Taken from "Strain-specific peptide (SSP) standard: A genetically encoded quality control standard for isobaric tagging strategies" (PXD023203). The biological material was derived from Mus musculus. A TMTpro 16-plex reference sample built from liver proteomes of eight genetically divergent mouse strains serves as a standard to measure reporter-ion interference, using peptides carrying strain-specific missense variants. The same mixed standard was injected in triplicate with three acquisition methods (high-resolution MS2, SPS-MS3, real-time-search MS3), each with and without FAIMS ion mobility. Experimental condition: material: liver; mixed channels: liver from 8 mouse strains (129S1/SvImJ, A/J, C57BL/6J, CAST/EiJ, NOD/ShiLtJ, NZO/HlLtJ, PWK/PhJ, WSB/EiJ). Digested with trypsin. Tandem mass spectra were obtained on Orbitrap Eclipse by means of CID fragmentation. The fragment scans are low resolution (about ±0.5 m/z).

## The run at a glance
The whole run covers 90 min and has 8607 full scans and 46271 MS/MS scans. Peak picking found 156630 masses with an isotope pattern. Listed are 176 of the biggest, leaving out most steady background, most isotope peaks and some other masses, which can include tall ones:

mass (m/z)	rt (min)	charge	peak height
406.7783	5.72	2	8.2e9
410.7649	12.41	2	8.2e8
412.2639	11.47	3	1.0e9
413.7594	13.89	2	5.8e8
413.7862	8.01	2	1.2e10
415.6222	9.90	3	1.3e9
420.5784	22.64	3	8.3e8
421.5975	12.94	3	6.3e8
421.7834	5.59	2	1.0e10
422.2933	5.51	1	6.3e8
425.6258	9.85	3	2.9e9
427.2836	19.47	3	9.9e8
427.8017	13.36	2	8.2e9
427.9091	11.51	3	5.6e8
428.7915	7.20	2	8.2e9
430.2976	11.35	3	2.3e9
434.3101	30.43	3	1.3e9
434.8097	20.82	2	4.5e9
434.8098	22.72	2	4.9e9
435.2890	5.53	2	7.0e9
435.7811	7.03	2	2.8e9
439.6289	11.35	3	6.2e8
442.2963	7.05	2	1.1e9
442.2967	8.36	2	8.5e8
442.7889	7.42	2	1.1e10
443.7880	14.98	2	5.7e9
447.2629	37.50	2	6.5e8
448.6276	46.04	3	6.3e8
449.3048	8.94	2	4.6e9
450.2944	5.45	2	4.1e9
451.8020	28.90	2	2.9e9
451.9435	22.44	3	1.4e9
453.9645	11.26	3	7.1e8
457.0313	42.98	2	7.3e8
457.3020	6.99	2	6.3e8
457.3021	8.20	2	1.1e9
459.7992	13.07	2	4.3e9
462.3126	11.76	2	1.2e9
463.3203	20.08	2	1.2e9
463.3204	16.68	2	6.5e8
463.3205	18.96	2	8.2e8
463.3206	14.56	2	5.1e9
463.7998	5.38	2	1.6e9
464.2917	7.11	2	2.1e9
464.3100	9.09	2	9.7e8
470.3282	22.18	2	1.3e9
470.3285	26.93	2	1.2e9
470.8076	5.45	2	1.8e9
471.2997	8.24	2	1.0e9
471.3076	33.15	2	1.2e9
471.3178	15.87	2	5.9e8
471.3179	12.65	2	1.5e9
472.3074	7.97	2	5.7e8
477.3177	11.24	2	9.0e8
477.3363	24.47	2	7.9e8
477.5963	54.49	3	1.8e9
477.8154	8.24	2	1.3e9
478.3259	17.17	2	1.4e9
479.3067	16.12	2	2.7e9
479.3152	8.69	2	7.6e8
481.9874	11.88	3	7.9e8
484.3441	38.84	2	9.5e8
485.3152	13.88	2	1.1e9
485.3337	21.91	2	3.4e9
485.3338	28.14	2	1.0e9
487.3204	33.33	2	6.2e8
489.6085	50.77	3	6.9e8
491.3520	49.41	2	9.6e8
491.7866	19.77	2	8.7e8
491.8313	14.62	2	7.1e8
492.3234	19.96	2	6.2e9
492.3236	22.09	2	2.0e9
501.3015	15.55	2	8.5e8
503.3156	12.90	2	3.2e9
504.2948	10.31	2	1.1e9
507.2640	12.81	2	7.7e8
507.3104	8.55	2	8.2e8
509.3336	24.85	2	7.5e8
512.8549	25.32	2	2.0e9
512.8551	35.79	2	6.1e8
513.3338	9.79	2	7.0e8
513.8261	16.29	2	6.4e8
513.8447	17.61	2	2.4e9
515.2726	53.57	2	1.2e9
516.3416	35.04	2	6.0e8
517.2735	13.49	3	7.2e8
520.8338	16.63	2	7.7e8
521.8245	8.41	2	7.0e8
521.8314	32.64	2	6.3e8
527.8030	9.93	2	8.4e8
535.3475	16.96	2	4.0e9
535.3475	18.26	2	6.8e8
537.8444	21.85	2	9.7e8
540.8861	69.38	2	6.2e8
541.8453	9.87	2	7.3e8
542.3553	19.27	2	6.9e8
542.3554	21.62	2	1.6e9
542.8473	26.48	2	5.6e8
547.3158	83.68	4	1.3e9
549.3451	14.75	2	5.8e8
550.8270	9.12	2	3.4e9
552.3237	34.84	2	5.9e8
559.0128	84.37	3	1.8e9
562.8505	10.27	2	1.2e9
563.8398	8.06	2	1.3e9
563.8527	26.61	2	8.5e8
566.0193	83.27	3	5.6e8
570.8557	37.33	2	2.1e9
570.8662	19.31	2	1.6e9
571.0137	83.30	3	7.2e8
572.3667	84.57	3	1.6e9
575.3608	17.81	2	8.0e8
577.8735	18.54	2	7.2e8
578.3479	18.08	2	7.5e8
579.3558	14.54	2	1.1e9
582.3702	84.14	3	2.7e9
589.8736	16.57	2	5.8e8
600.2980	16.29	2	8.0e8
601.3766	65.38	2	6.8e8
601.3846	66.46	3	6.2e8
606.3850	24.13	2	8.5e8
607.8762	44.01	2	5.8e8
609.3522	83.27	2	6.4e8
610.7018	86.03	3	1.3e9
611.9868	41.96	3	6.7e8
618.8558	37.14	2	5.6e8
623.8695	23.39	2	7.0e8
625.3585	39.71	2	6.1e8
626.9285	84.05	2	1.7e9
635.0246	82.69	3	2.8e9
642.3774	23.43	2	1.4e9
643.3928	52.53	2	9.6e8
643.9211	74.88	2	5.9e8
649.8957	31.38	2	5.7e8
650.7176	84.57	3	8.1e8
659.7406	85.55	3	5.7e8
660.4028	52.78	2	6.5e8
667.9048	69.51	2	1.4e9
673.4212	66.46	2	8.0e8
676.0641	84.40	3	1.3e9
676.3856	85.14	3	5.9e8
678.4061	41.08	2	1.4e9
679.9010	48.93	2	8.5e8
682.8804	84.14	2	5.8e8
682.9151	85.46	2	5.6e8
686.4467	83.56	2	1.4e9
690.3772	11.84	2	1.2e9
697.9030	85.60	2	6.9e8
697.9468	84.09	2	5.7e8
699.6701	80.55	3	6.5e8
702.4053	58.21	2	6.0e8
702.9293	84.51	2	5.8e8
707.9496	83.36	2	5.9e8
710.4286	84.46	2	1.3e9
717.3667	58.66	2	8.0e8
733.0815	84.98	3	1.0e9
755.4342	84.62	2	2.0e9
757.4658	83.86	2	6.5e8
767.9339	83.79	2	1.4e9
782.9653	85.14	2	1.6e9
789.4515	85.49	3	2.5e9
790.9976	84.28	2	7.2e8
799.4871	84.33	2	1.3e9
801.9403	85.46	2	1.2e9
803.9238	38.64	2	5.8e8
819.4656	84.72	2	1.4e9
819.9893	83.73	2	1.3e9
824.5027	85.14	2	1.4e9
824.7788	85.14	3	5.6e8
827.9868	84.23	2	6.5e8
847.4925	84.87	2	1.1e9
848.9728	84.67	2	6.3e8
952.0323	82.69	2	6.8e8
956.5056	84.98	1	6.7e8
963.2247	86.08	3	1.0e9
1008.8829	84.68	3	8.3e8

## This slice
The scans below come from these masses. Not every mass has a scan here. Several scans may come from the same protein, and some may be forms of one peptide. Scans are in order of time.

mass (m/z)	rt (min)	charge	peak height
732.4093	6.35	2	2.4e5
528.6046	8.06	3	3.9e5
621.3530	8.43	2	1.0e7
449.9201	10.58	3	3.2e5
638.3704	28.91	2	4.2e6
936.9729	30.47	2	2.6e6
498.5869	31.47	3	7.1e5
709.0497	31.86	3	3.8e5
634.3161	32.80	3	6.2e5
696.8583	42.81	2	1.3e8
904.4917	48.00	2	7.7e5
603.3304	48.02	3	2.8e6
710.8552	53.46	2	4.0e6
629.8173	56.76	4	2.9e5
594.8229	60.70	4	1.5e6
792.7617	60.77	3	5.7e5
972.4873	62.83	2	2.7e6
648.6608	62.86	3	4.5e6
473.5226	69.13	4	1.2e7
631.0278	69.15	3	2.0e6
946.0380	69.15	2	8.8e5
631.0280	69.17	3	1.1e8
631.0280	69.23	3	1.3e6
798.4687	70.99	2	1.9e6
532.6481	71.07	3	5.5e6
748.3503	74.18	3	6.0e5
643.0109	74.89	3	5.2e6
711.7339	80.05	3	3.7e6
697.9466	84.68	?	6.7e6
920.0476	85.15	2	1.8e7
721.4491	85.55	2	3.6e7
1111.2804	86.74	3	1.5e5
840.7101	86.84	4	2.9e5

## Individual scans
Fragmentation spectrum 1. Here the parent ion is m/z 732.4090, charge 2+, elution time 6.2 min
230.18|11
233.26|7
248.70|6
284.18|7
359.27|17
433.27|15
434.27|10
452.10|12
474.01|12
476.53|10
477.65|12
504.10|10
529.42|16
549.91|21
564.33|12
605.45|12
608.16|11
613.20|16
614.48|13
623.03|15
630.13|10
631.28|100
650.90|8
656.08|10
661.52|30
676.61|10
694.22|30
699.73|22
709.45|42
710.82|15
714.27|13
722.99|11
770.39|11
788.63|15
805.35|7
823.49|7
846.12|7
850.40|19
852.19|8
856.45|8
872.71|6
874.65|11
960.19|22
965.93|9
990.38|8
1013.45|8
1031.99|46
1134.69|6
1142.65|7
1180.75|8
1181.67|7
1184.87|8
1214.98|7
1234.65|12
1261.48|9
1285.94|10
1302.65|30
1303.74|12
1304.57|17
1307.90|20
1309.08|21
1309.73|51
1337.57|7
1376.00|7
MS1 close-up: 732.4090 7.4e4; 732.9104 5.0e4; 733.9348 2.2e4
Matched peaks:
* 694.22 = y4
* 960.19 = y6 +HE
* 504.10 = b2 +[+304.2071]-QA
* 770.39 = b4 +HE
* 805.35 = y5-18
* 613.20 = a3
* 433.27 = b1 or y1-18
* 623.03 = y3 or b3-18
* 1013.45 = b7 or y7-18
Peptide call: [+304.2071]-QAHEAS[+27.9949]GK[+304.2071]
ID confidence: 0.85
Alternative assignments: something unlisted, 0.15
Protein: Argininosuccinate lyase (Asl, Q91YI0)

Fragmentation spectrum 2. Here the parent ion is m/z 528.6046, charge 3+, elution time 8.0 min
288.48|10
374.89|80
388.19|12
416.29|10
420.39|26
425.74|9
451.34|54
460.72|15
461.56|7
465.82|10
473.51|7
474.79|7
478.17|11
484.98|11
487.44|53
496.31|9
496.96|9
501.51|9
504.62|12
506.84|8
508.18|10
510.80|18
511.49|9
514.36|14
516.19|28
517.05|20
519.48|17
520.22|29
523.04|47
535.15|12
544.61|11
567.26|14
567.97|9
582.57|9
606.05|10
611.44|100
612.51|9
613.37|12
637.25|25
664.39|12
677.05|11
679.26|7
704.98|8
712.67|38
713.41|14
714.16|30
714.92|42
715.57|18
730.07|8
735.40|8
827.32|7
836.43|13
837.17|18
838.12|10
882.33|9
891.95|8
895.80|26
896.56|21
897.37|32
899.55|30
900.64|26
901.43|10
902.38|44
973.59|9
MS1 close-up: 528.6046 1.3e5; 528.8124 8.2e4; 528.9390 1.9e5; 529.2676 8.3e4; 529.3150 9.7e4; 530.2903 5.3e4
Matched peaks:
* 451.34 = y1 +K[+304.2071]
* 611.44 = y2 +C[+57.0215]
* 374.89 = y3^2 +H
* 460.72 = y5^2 +AT
* 420.39 = b1 +[+304.2071]-D
* 535.15 = b2 +D
* 664.39 = b3 +E
* 735.40 = b4 +A
* 836.43 = b5 +T
* 973.59 = b6 +H
* 487.44 = b6^2
* 567.26 = b7^2 +C[+57.0215]
* 523.04 = parent-18^3
* 612.51 = y2+i
Peptide call: [+304.2071]-DDEATHC[+57.0215]K[+304.2071]
ID confidence: 0.99
Protein: RUN and FYVE domain-containing protein 1 (Rufy1, Q8BIJ7)

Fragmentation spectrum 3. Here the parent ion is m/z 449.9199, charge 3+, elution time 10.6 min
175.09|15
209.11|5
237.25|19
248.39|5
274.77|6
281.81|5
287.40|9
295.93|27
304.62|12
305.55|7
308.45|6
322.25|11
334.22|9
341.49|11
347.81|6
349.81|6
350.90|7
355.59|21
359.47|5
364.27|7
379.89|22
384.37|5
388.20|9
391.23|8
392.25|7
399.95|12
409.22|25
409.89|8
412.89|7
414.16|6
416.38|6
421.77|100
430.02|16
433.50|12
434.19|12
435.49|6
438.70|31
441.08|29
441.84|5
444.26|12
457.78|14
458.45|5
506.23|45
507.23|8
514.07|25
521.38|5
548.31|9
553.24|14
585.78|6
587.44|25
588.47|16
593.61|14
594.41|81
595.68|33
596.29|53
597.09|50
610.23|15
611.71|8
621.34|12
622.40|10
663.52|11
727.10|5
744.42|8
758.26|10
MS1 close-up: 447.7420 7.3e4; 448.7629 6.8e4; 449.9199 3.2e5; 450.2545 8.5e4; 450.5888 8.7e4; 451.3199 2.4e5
Matched peaks:
* 175.09 = y1 +R
* 322.25 = y2 +F
* 506.23 = y4 +AI
* 621.34 = y5 +D
* 758.26 = y6 +H
* 379.89 = y6^2
* 434.19 = b1 +[+304.2071]-E
* 295.93 = b2^2 +R
* 364.27 = b3^2 +H
* 421.77 = b4^2 +D
* 514.07 = b6^2 +AI
* 587.44 = b7^2 +F
* 444.26 = parent-18^3
* 507.23 = y4+i
Peptide call: [+304.2071]-ERHDAIFR
ID confidence: 0.99
Protein: Eukaryotic translation initiation factor 4 gamma 2 (Eif4g2, Q62448)

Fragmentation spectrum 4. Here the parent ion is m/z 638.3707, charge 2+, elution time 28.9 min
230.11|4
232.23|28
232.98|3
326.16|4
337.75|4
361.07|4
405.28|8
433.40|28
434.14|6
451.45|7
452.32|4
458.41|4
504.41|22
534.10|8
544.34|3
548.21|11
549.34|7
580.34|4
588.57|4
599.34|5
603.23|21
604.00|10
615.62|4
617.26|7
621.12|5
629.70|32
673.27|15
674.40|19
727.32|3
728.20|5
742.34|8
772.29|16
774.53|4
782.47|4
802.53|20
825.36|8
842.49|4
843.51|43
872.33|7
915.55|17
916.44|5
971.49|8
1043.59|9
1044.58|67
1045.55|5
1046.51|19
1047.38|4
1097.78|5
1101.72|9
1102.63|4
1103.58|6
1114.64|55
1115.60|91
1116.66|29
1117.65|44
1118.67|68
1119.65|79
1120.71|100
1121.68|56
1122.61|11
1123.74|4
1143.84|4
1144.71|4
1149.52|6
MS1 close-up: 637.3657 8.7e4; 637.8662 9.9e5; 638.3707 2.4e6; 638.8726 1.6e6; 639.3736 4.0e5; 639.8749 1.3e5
Matched peaks:
* 232.23 = y2 +GR
* 361.07 = y3 +E
* 673.27 = y6 +AQL
* 772.29 = y7 +V
* 843.51 = y8 +A
* 433.40 = b1 +[+304.2071]-Q
* 504.41 = b2 +A
* 603.23 = b3 +V
* 674.40 = b4 +A
* 802.53 = b5 +Q
* 915.55 = b6 +L
* 1044.58 = b7 +E
* 1101.72 = b8 +G
* 825.36 = y8-18
* 405.28 = a1
* 774.53 = a5
* 629.70 = parent-18^2
* 916.44 = b6+i
* 1045.55 = b7+i
* 1102.63 = b8+i
Peptide call: [+304.2071]-QAVAQLEGR
ID confidence: 0.99
Protein: Selenocysteine lyase (Scly, Q9JLI6)

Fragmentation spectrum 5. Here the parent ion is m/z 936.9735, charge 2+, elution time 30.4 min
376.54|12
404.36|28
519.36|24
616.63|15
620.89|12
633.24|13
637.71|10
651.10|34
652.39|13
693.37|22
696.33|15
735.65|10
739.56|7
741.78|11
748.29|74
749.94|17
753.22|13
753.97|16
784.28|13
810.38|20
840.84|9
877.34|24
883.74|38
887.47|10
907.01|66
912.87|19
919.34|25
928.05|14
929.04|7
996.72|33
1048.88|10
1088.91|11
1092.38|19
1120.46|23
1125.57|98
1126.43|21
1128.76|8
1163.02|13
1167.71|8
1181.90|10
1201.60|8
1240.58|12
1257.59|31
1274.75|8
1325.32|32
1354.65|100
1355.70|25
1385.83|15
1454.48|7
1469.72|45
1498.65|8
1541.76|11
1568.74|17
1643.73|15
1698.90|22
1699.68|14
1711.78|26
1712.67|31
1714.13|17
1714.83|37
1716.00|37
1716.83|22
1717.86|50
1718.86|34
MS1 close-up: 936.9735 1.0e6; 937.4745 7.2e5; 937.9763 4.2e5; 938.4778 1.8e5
Matched peaks:
* 753.22 = y6
* 996.72 = y8 +NE
* 1125.57 = y9 +E
* 1240.58 = y10 +D
* 1354.65 = y11 +N
* 1469.72 = y12 +D
* 735.65 = y12^2
* 404.36 = b1 +[+304.2071]-V
* 519.36 = b2 +D
* 633.24 = b3 +N
* 748.29 = b4 +D
* 877.34 = b5 +E
* 1120.46 = b7 +NE
* 1257.59 = b8 +H
* 1385.83 = b9 +Q
* 693.37 = b9^2
* 1498.65 = b10 +L
* 749.94 = b10^2
* 1698.90 = b12 +SL
* 1568.74 = b11-17
* 928.05 = parent-18^2
* 1126.43 = y9+i
* 1355.70 = y11+i
Peptide call: [+304.2071]-VDNDENEHQLSLR
ID confidence: 0.99
Protein: Nucleophosmin (Npm1, Q61937)

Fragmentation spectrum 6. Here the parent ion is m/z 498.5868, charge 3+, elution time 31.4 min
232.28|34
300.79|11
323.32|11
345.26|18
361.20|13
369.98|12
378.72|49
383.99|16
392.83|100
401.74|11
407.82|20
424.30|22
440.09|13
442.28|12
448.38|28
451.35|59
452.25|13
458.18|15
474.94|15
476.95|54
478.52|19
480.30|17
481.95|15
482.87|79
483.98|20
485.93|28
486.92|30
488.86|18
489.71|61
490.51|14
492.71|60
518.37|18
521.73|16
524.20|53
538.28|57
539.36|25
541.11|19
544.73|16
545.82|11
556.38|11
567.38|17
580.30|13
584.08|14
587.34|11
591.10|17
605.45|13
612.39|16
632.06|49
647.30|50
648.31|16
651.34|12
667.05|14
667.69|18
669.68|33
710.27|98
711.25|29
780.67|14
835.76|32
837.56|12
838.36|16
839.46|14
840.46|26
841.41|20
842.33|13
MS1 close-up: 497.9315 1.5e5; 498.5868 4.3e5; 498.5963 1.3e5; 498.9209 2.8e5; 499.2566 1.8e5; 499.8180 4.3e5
Matched peaks:
* 232.28 = y2 +GR
* 361.20 = y3 +E
* 524.20 = y4 +Y
* 710.27 = y5 +W
* 424.30 = y6^2 +H
* 488.86 = y7^2 +E
* 518.37 = b2 +[+304.2071]-VN
* 647.30 = b3 +E
* 392.83 = b4^2 +H
* 485.93 = b5^2 +W
* 567.38 = b6^2 +Y
* 632.06 = b7^2 +E
* 476.95 = b5-18^2
* 492.71 = parent-18^3
* 648.31 = b3+i
* 711.25 = y5+i
Peptide call: [+304.2071]-VNEHWYEGR
ID confidence: 0.99
Protein: Vinexin (Sorbs3, Q9R1Z8)

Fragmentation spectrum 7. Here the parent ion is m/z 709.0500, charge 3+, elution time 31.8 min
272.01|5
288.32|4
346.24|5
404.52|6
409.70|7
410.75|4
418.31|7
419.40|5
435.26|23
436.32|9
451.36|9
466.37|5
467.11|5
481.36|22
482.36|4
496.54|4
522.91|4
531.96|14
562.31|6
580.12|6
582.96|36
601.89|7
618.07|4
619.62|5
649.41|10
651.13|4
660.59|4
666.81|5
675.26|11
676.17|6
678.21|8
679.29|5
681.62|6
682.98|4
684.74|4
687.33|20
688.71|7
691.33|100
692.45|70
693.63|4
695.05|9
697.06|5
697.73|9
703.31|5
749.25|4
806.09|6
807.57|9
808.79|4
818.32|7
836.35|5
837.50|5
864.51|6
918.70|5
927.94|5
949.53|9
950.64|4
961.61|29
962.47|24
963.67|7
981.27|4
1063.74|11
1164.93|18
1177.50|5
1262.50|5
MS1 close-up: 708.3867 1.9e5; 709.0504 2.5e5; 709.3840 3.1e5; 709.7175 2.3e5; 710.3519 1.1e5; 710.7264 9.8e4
Matched peaks:
* 807.57 = y7
* 864.51 = y8 +G
* 961.61 = y9 +P
* 481.36 = y9^2
* 531.96 = y10^2 +T
* 949.53 = b6
* 1063.74 = b7 +N
* 1164.93 = b8 +T
* 582.96 = b8^2
* 950.64 = b6+i
Peptide call: [+304.2071]-SQTQSLNTPGPTLSHPR
ID confidence: 0.99
Protein: Vinexin (Sorbs3, Q9R1Z8)

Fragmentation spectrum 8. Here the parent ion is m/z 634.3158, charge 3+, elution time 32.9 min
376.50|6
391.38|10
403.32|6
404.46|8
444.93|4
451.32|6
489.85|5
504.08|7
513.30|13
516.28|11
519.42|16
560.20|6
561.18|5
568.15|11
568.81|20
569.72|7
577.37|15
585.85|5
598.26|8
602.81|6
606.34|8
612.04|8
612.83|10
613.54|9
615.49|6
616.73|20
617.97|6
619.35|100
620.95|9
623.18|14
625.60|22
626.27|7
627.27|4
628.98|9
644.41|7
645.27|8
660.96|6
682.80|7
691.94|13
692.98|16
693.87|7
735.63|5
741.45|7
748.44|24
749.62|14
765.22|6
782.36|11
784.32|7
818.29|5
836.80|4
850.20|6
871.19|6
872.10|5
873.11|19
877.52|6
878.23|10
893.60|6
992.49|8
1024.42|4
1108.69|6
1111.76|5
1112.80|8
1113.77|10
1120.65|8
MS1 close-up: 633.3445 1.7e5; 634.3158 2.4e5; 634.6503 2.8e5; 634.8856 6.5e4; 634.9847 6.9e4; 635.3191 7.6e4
Relative to scan 5, this peptide measures about 27.99 Da heavier. Recurring here: scan 5's b1, b2, b4, b5 and b7. Moved by the same mass: scan 5's y8 to 1024.42.
Matched peaks:
* 403.32 = y3 +S[+27.9949]LR
* 516.28 = y4 +L
* 644.41 = y5 +Q
* 391.38 = y6^2 +H
* 1024.42 = y8 +NE
* 577.37 = y9^2 +E
* 691.94 = y11^2 +ND
* 404.46 = b1 +[+304.2071]-V
* 519.42 = b2 +D
* 748.44 = b4 +ND
* 877.52 = b5 +E
* 1120.65 = b7 +NE
* 615.49 = b3-18
Peptide call: [+304.2071]-VDNDENEHQLS[+27.9949]LR
ID confidence: 0.85
Alternative assignments: something unlisted, 0.15
Protein: Nucleophosmin (Npm1, Q61937)

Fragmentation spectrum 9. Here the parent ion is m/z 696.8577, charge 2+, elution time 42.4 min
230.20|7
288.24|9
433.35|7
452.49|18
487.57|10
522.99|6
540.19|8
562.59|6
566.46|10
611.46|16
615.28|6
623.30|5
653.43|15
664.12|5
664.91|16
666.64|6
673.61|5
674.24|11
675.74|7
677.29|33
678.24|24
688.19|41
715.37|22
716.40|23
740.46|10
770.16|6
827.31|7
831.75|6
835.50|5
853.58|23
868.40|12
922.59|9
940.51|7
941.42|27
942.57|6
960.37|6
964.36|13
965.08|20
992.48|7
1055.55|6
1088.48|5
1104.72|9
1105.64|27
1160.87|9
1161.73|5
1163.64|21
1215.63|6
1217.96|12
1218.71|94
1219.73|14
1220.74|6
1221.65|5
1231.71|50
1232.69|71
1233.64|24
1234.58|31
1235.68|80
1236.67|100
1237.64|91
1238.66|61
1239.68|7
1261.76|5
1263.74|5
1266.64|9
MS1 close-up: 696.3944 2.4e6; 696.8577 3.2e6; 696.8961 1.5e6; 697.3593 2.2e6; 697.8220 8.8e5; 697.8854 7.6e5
Matched peaks:
* 540.19 = y4
* 941.42 = y8
* 452.49 = b1 +[+304.2071]-F
* 566.46 = b2 +N
* 853.58 = b5 +SSI
* 940.51 = b6 +S
* 1218.71 = b8 +YD
* 835.50 = b5-18
* 922.59 = b6-18
* 653.43 = y5 or b3
* 740.46 = y6 or b4
* 688.19 = parent-18^2
* 942.57 = y8+i
* 1219.73 = b8+i
Peptide call: [+304.2071]-FNSSISYDR
ID confidence: 0.99
Protein: Argininosuccinate lyase (Asl, Q91YI0)

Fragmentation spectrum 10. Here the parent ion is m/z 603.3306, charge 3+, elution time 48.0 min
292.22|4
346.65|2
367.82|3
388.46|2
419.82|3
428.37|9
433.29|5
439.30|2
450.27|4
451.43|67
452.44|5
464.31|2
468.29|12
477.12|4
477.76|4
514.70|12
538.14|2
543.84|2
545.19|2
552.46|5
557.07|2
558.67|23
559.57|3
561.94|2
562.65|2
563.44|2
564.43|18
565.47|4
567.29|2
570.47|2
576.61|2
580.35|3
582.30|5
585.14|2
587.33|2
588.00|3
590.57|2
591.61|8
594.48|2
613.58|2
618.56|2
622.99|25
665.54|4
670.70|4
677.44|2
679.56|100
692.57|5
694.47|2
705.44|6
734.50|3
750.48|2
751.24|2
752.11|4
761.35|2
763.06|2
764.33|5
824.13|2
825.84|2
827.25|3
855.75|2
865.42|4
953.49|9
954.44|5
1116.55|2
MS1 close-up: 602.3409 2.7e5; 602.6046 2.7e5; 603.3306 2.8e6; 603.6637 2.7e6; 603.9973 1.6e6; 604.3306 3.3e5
Matched peaks:
* 451.43 = y1 +K[+304.2071]
* 564.43 = y2 +I
* 692.57 = y3 +Q
* 428.37 = y4^2 +Y
* 552.46 = y6^2 +TM[+15.9949]
* 705.44 = b4
* 953.49 = b6 +TM[+15.9949]
* 1116.55 = b7 +Y
* 558.67 = b7^2
* 622.99 = b8^2 +Q
* 679.56 = b9^2 +I
* 468.29 = b6-18^2
* 677.44 = a4
* 452.44 = y1+i
* 565.47 = y2+i
* 954.44 = b6+i
Peptide call: [+304.2071]-AEAETM[+15.9949]YQIK[+304.2071]
ID confidence: 0.99
Protein: Keratin, type II cytoskeletal 8 (Krt8, P11679) (or a close relative)

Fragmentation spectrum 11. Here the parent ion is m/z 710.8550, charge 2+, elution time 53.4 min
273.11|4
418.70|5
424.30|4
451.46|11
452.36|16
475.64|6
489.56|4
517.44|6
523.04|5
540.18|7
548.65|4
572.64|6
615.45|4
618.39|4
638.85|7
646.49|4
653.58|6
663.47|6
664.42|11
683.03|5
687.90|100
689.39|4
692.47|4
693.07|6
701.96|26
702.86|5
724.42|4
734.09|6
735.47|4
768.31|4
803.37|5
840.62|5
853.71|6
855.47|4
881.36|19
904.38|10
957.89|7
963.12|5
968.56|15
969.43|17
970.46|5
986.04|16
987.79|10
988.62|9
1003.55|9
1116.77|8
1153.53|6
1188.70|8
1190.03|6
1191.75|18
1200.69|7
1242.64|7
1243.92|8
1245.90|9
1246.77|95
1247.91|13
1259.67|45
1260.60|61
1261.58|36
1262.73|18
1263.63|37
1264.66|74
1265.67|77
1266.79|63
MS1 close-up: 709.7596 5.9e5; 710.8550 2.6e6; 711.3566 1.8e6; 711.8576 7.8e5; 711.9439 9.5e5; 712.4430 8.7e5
Compared with scan 9, this peptide measures about 27.99 Da heavier. Shared peaks include scan 9's b1. Shifted by that mass: scan 9's b6 to 968.56, b8 to 1246.77, y8 to 969.43.
Matched peaks:
* 855.47 = y7
* 969.43 = y8 +N
* 452.36 = b1 +[+304.2071]-F
* 768.31 = b4 +NS[+27.9949]S
* 968.56 = b6 +IS
* 1246.77 = b8 +YD
* 273.11 = y2-17
* 663.47 = b3-18
* 664.42 = b3-17
* 424.30 = a1
* 701.96 = parent-18^2
* 970.46 = y8+i
* 1247.91 = b8+i
Peptide call: [+304.2071]-FNS[+27.9949]SISYDR
ID confidence: 0.75
Alternative assignments: [+304.2071]-FNSS[+27.9949]ISYDR, 0.10
Protein: Argininosuccinate lyase (Asl, Q91YI0)

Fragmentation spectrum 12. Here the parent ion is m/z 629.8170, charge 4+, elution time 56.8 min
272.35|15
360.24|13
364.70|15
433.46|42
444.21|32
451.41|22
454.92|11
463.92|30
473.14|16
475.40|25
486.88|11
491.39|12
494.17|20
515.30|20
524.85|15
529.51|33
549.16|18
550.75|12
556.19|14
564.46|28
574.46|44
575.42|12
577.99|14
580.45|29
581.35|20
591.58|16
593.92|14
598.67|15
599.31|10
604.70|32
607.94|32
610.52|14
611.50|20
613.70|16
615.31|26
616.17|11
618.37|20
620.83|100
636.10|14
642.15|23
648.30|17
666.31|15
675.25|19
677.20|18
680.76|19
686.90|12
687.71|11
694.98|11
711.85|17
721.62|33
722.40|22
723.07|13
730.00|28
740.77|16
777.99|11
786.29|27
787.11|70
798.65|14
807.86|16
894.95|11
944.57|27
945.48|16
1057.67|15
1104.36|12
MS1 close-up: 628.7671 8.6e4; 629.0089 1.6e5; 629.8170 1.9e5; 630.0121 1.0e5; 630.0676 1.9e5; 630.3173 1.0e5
Matched peaks:
* 360.24 = y3 +GQR
* 475.40 = y4 +D
* 574.46 = y5 +V
* 1057.67 = y10
* 529.51 = y10^2
* 433.46 = b1 +[+304.2071]-Q
* 944.57 = b6
* 666.31 = b10^2
* 730.00 = b11^2 +Q
* 610.52 = b3-17
* 575.42 = y5+i
* 945.48 = b6+i
Peptide call: [+304.2071]-QPPTSEPMASQPEGSLVDGQR selected as M+1
ID confidence: 0.90
Protein: Spectrin beta chain (Sptbn2, Q68FG2)

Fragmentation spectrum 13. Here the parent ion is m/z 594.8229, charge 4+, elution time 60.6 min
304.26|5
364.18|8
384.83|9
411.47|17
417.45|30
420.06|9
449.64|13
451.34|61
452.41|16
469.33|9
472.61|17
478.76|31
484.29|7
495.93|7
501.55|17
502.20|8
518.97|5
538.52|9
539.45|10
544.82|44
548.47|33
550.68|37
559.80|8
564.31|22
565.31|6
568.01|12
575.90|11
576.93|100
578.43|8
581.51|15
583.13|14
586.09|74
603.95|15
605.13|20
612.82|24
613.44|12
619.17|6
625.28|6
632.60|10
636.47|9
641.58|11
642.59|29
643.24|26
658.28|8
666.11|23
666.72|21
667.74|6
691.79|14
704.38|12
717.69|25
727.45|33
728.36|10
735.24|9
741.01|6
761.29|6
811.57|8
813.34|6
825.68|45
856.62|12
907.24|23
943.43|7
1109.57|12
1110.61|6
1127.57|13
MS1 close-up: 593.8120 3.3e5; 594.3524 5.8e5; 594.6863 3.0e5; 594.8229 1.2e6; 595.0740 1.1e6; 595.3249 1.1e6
Matched peaks:
* 304.26 = y2 +ER
* 451.34 = y3 +F
* 727.45 = y5 +YI
* 364.18 = y5^2
* 856.62 = y6 +E
* 943.43 = y7 +S
* 472.61 = y7^2
* 1127.57 = y9 +PS
* 612.82 = y10^2 +P
* 641.58 = y11^2 +G
* 420.06 = b2^2 +[+304.2071]-K[+304.2071]T
* 484.29 = b3^2 +E
* 548.47 = b4^2 +Q
* 576.93 = b5^2 +G
* 717.69 = b8^2 +PPS
* 825.68 = b10^2 +SE
* 907.24 = b11^2 +Y
* 603.95 = y10-18^2
* 811.57 = y14-18^2
* 564.31 = y4 or y9^2
* 452.41 = y3+i
* 728.36 = y5+i
Peptide call: [+304.2071]-K[+304.2071]TEQGPPSSEYIFER
ID confidence: 0.99
Protein: Ornithine aminotransferase, mitochondrial (Oat, P29758)

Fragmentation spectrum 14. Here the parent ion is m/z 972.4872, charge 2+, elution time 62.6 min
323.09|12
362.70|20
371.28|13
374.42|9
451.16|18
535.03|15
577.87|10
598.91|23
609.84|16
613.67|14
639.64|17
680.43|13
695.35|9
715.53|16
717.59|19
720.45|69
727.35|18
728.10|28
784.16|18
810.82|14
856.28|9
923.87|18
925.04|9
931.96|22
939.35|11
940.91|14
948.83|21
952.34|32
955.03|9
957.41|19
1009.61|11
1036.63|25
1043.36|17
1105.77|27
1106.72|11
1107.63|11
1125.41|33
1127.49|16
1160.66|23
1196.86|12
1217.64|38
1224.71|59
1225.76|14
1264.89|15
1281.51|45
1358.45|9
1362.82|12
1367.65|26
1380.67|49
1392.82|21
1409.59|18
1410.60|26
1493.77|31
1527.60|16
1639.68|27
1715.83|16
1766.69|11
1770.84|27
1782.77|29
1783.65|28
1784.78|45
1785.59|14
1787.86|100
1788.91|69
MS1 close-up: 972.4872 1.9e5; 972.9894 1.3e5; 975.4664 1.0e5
Against scan 13, the neutral mass is about 432.30 Da lighter. Recurring here: that scan's y3, y5 and y9.
Matched peaks:
* 451.16 = y3 +FER
* 727.35 = y5 +YI
* 1127.49 = y9
* 1224.71 = y10 +P
* 1281.51 = y11 +G
* 1409.59 = y12 +Q
* 720.45 = b4
* 1217.64 = b9
* 1380.67 = b10 +Y
* 1493.77 = b11 +I
* 1225.76 = y10+i
Peptide call: [+304.2071]-TEQGPPSSEYIFER
ID confidence: 0.99
Protein: Ornithine aminotransferase, mitochondrial (Oat, P29758)

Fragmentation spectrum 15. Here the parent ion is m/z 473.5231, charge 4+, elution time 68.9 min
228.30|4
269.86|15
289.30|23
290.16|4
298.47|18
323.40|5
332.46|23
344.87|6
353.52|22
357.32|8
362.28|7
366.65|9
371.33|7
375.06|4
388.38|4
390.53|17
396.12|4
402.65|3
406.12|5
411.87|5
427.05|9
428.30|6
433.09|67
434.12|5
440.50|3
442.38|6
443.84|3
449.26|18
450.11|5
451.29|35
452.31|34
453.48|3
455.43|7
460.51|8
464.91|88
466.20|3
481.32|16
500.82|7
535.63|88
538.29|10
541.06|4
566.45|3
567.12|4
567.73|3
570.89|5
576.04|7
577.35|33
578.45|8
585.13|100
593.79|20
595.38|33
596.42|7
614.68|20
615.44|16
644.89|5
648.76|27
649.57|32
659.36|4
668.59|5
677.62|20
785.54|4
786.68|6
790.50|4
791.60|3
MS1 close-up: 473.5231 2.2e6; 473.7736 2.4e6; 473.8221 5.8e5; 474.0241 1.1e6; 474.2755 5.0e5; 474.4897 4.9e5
Matched peaks:
* 451.29 = y1 +K[+304.2071]
* 538.29 = y2 +S
* 269.86 = y2^2
* 595.38 = y3 +G
* 298.47 = y3^2
* 411.87 = y5^2 +VQ
* 442.38 = b1 +[+304.2071]-H
* 535.63 = b6^2
* 585.13 = b7^2 +V
* 648.76 = b8^2 +Q
* 677.62 = b9^2 +G
* 596.42 = y3+i
Peptide call: [+304.2071]-HLWNVDVQGSK[+304.2071]
ID confidence: 0.99
Protein: Argininosuccinate lyase (Asl, Q91YI0)

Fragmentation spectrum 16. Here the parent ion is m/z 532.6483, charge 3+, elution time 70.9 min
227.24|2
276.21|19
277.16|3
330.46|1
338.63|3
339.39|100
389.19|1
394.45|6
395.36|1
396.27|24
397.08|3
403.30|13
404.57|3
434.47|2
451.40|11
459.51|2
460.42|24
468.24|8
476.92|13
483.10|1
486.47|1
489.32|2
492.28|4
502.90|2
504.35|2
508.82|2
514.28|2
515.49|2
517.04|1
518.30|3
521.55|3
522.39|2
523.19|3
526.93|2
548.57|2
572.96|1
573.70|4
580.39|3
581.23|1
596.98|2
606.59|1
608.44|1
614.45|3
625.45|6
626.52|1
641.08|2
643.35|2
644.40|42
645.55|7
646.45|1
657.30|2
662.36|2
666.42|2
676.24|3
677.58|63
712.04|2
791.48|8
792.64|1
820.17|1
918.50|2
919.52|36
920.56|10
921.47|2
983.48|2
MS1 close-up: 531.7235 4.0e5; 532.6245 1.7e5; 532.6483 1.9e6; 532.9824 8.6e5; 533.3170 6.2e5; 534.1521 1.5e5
Matched peaks:
* 451.40 = y1 +K[+304.2071]
* 580.39 = y2 +E
* 677.58 = y3 +P
* 339.39 = y3^2
* 403.30 = y4^2 +Q
* 476.92 = y5^2 +F
* 644.40 = b3 +[+304.2071]-EPI
* 791.48 = b4 +F
* 396.27 = b4^2
* 919.52 = b5 +Q
* 460.42 = b5^2
* 468.24 = y5-17^2 or y5-18^2
* 581.23 = y2+i
* 645.55 = b3+i
* 792.64 = b4+i
* 920.56 = b5+i
Peptide call: [+304.2071]-EPIFQPEK[+304.2071]
ID confidence: 0.99
Protein: Cytochrome P450 3A25 (Cyp3a25, O09158)

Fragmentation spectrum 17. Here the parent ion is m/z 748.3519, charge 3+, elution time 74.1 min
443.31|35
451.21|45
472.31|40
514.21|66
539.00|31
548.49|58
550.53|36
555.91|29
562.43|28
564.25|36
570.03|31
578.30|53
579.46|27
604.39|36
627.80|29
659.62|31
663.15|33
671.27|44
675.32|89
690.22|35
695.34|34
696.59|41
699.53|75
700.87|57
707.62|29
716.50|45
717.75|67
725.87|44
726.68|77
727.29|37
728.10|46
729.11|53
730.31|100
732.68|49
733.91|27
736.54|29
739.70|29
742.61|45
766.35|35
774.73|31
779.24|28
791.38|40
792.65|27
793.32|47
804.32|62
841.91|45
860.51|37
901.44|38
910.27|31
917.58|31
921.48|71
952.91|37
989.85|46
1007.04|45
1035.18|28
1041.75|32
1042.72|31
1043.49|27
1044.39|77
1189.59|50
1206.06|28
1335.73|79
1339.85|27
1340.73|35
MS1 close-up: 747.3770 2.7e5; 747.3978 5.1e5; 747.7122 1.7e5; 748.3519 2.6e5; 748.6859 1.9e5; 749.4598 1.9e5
Matched peaks:
* 443.31 = y3 +HMR
* 514.21 = y4 +A
* 562.43 = b3 +[+304.2071]-AAD
* 675.32 = b4 +L
* 604.39 = b9^2
* 1035.18 = b16^2
* 742.61 = parent-18^3
Peptide call: [+304.2071]-AADLVSENCETYEAHMR
ID confidence: 0.50
Alternative assignments: something unlisted, 0.50
Protein: Selenocysteine lyase (Scly, Q9JLI6), if the peptide is right

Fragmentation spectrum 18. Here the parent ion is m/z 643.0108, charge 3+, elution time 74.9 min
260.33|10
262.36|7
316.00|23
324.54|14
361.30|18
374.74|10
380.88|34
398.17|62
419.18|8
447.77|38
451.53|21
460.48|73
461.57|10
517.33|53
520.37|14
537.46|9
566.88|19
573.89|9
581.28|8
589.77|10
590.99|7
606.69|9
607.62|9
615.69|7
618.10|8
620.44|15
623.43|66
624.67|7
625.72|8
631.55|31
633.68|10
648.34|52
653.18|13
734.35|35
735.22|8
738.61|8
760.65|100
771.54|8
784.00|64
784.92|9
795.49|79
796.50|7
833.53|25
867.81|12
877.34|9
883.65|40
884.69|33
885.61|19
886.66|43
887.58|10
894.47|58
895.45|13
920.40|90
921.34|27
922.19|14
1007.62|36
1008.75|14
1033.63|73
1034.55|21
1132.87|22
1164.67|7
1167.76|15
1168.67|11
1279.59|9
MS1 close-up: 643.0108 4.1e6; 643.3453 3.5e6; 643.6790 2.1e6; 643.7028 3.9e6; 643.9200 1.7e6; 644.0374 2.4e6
Matched peaks:
* 262.36 = y2 +SR
* 361.30 = y3 +V
* 460.48 = y4 +V
* 623.43 = y5 +Y
* 760.65 = y6 +H
* 380.88 = y6^2
* 920.40 = y7 +C[+57.0215]
* 1033.63 = y8 +L
* 517.33 = y8^2
* 1132.87 = y9 +V
* 566.88 = y9^2
* 1279.59 = y10 +F
* 419.18 = b1 +[+304.2071]-N
* 520.37 = b2 +T
* 648.34 = b3 +Q
* 795.49 = b4 +F
* 894.47 = b5 +V
* 1007.62 = b6 +L
* 1167.76 = b7 +C[+57.0215]
* 653.18 = b8^2 +H
* 734.35 = b9^2 +Y
* 784.00 = b10^2 +V
* 833.53 = b11^2 +V
* 877.34 = b12^2 +S
* 620.44 = a3
* 461.57 = y4+i
* 796.50 = b4+i
* 895.45 = b5+i
* 921.34 = y7+i
* 1008.75 = b6+i
* 1034.55 = y8+i
* 1168.67 = b7+i
Peptide call: [+304.2071]-NTQFVLC[+57.0215]HYVVSR
ID confidence: 0.99
Protein: Sterol 26-hydroxylase, mitochondrial (Cyp27a1, Q9DBG1)

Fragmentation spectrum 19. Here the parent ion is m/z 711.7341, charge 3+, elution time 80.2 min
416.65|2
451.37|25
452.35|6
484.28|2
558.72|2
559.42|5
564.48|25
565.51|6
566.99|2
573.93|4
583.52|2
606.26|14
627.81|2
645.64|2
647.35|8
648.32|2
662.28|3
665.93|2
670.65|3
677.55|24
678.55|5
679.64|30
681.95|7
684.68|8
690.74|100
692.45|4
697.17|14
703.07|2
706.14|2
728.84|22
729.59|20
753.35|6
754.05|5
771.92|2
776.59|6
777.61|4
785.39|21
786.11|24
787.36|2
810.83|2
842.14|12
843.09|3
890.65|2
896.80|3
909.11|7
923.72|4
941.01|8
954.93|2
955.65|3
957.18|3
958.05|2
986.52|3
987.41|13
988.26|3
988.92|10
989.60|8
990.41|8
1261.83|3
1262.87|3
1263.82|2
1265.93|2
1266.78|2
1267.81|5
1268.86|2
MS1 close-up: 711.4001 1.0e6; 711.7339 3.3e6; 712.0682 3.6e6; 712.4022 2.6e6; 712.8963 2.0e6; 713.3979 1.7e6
Matched peaks:
* 451.37 = y1 +K[+304.2071]
* 564.48 = y2 +I
* 677.55 = y3 +L
* 776.59 = y4 +V
* 923.72 = y5 +F
* 606.26 = b7^2
* 679.64 = b8^2 +F
* 728.84 = b9^2 +V
* 785.39 = b10^2 +L
* 842.14 = b11^2 +I
* 452.35 = y1+i
* 565.51 = y2+i
* 678.55 = y3+i
* 777.61 = y4+i
Peptide call: [+304.2071]-RTEM[+15.9949]ENEFVLIK[+304.2071]
ID confidence: 0.99
Protein: Keratin, type II cytoskeletal 8 (Krt8, P11679) (or a close relative)

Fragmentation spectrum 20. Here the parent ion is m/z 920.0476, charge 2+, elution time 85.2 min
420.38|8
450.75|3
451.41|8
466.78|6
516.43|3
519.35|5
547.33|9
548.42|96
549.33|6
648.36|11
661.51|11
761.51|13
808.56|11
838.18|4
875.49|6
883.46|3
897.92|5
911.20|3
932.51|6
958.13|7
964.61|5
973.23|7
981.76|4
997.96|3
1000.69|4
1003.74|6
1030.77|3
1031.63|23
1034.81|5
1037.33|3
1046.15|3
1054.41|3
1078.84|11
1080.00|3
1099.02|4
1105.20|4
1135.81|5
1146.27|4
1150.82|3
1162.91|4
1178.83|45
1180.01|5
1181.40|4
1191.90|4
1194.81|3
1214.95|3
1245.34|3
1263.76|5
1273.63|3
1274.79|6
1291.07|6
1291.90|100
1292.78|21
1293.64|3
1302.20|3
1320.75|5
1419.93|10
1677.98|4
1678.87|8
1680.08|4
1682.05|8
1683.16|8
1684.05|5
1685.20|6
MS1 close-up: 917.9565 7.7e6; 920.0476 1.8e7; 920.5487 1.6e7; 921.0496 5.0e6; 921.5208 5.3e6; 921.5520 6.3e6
Matched peaks:
* 451.41 = y1 +K[+304.2071]
* 548.42 = y2 +P
* 661.51 = y3 +I
* 808.56 = y4 +F
* 964.61 = y6 +GV
* 1078.84 = y7 +N
* 1191.90 = y8 +I
* 1419.93 = y10 +VE
* 420.38 = b1 +[+304.2071]-D
* 519.35 = b2 +V
* 648.36 = b3 +E
* 761.51 = b4 +I
* 875.49 = b5 +N
* 932.51 = b6 +G
* 1031.63 = b7 +V
* 1178.83 = b8 +F
* 1291.90 = b9 +I
* 1274.79 = b9-17
* 1003.74 = a7
* 1263.76 = a9
* 911.20 = parent-18^2
* 549.33 = y2+i
* 1080.00 = y7+i
* 1180.01 = b8+i
* 1292.78 = b9+i
Peptide call: [+304.2071]-DVEINGVFIPK[+304.2071]
ID confidence: 0.99
Protein: Cytochrome P450 3A25 (Cyp3a25, O09158)

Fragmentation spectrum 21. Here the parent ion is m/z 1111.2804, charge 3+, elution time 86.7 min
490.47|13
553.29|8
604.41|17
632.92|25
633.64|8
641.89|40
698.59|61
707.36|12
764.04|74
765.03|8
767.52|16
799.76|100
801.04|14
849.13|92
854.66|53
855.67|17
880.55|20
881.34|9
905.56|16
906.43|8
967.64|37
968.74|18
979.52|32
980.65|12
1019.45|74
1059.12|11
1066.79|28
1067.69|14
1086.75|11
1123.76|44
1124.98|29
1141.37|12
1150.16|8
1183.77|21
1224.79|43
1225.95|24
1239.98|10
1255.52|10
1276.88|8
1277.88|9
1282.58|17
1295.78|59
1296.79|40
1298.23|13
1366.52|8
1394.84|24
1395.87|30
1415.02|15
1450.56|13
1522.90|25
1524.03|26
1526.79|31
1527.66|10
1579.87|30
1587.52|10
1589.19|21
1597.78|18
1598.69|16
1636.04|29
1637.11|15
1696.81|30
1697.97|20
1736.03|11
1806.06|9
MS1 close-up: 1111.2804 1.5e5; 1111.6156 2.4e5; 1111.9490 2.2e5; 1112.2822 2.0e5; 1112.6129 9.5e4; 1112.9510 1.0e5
Matched peaks:
* 553.29 = y4
* 767.52 = y6 +TL
* 854.66 = y7 +S
* 967.64 = y8 +I
* 1066.79 = y9 +V
* 1123.76 = y10 +G
* 1224.79 = y11 +T
* 1295.78 = y12 +A
* 1394.84 = y13 +V
* 1522.90 = y14 +Q
* 1636.04 = y15 +L
* 1806.06 = y17 +AV
* 604.41 = b3 +[+304.2071]-EAV
* 880.55 = b5 +FE
* 979.52 = b6 +V
* 490.47 = b6^2
* 641.89 = b9^2 +SDT
* 1526.79 = b11 +MI
* 764.04 = b11^2
* 1597.78 = b12 +A
* 1696.81 = b13 +V
* 849.13 = b13^2
* 905.56 = b14^2 +L
* 1019.45 = b16^2 +QV
* 1239.98 = b21^2
* 1277.88 = y12-18
* 855.67 = y7+i
* 968.74 = y8+i
* 980.65 = b6+i
* 1067.69 = y9+i
* 1225.95 = y11+i
* 1296.79 = y12+i
* 1524.03 = y14+i
* 1527.66 = b11+i
* 1598.69 = b12+i
* 1637.11 = y15+i
* 1697.97 = b13+i
Peptide call: [+304.2071]-EAVFEVSDTMIAVLQVATGVISTLQIHR
ID confidence: 0.99
Protein: Argininosuccinate lyase (Asl, Q91YI0)

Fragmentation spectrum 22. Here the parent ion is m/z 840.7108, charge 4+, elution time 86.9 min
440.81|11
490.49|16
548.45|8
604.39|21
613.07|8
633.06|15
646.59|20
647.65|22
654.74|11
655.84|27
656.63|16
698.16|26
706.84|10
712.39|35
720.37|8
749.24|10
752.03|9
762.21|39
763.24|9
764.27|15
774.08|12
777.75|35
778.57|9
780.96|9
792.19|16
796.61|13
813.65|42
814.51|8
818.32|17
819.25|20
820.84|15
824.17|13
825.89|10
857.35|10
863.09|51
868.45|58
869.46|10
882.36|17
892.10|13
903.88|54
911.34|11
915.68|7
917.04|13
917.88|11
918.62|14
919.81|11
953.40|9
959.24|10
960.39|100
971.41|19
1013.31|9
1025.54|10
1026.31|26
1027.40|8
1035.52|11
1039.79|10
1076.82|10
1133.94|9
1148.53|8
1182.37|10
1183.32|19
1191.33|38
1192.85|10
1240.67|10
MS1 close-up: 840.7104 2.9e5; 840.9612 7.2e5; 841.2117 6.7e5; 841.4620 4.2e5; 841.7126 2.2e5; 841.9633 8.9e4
Matched peaks:
* 613.07 = y11^2
* 698.16 = y13^2 +VA
* 762.21 = y14^2 +Q
* 868.45 = y16^2 +VL
* 903.88 = y17^2 +A
* 960.39 = y18^2 +I
* 1025.54 = y19^2 +M
* 1133.94 = y21^2 +DT
* 1191.33 = y22^2 +S[+27.9949]
* 1240.67 = y23^2 +V
* 604.39 = b3 +[+304.2071]-EAV
* 813.65 = b12^2
* 863.09 = b13^2 +V
Peptide call: [+304.2071]-EAVFEVS[+27.9949]DTMIAVLQVATGVISTLQIHR
ID confidence: 0.25
Alternative assignments: [+304.2071]-EAVFEVSDT[+27.9949]MIAVLQVATGVISTLQIHR, 0.15; something unlisted, 0.60
Protein: Argininosuccinate lyase (Asl, Q91YI0), if the peptide is right

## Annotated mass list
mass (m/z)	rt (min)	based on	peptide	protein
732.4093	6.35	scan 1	[+304.2071]-QAHEAS[+27.9949]GK[+304.2071]	Asl
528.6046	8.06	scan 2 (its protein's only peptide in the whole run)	[+304.2071]-DDEATHC[+57.0215]K[+304.2071]	Rufy1 (rests on one peptide)
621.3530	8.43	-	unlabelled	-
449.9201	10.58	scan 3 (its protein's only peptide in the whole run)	[+304.2071]-ERHDAIFR	Eif4g2 (rests on one peptide)
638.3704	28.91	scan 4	[+304.2071]-QAVAQLEGR	Scly
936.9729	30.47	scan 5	[+304.2071]-VDNDENEHQLSLR	Npm1
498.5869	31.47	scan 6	[+304.2071]-VNEHWYEGR	Sorbs3
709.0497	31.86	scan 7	[+304.2071]-SQTQSLNTPGPTLSHPR	Sorbs3
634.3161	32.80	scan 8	[+304.2071]-VDNDENEHQLS[+27.9949]LR	Npm1
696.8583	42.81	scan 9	[+304.2071]-FNSSISYDR	Asl
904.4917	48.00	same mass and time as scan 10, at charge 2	[+304.2071]-AEAETM[+15.9949]YQIK[+304.2071]	Krt8 (or a close relative)
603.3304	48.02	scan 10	[+304.2071]-AEAETM[+15.9949]YQIK[+304.2071]	Krt8 (or a close relative)
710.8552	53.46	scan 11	[+304.2071]-FNS[+27.9949]SISYDR (site uncertain)	Asl
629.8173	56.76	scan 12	[+304.2071]-QPPTSEPMASQPEGSLVDGQR selected as M+1	Sptbn2
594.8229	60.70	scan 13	[+304.2071]-K[+304.2071]TEQGPPSSEYIFER	Oat
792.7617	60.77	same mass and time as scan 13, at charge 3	[+304.2071]-K[+304.2071]TEQGPPSSEYIFER	Oat
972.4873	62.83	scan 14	[+304.2071]-TEQGPPSSEYIFER	Oat
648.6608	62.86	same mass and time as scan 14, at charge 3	[+304.2071]-TEQGPPSSEYIFER	Oat
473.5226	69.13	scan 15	[+304.2071]-HLWNVDVQGSK[+304.2071]	Asl
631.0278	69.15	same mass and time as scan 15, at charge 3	[+304.2071]-HLWNVDVQGSK[+304.2071]	Asl
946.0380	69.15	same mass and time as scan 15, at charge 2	[+304.2071]-HLWNVDVQGSK[+304.2071]	Asl
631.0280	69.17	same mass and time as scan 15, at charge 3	[+304.2071]-HLWNVDVQGSK[+304.2071]	Asl
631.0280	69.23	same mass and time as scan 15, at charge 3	[+304.2071]-HLWNVDVQGSK[+304.2071]	Asl
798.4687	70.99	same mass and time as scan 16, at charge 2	[+304.2071]-EPIFQPEK[+304.2071]	Cyp3a25
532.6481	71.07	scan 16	[+304.2071]-EPIFQPEK[+304.2071]	Cyp3a25
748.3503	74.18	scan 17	[+304.2071]-AADLVSENCETYEAHMR (only a guess)	Scly, if the peptide is right
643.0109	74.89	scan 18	[+304.2071]-NTQFVLC[+57.0215]HYVVSR	Cyp27a1
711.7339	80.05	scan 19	[+304.2071]-RTEM[+15.9949]ENEFVLIK[+304.2071]	Krt8 (or a close relative)
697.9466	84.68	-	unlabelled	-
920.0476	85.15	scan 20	[+304.2071]-DVEINGVFIPK[+304.2071]	Cyp3a25
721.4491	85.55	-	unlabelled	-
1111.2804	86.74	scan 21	[+304.2071]-EAVFEVSDTMIAVLQVATGVISTLQIHR	Asl
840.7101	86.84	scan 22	[+304.2071]-EAVFEVS[+27.9949]DTMIAVLQVATGVISTLQIHR (only a guess)	Asl, if the peptide is right

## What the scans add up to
- Scans 1, 9, 11, 15 and 21: 4 peptides of Argininosuccinate lyase (Asl, Q91YI0). These scans cover residues 24-43, 330-357 and 386-393 of its 464 residues. Scan 22 may belong here too.
- Scans 6 and 7: 2 peptides of Vinexin (Sorbs3, Q9R1Z8). These scans cover residues 551-559 and 641-657 of its 733 residues.
- Scans 10 and 19: 2 peptides of Keratin, type II cytoskeletal 8 (Krt8, P11679). These scans cover residues 192-203 and 282-291 of its 490 residues.
- Scans 13 and 14: 2 peptides of Ornithine aminotransferase, mitochondrial (Oat, P29758). These scans cover residues 32-46 of its 439 residues.
- Scans 16 and 20: 2 peptides of Cytochrome P450 3A25 (Cyp3a25, O09158). These scans cover residues 380-390 and 480-487 of its 503 residues.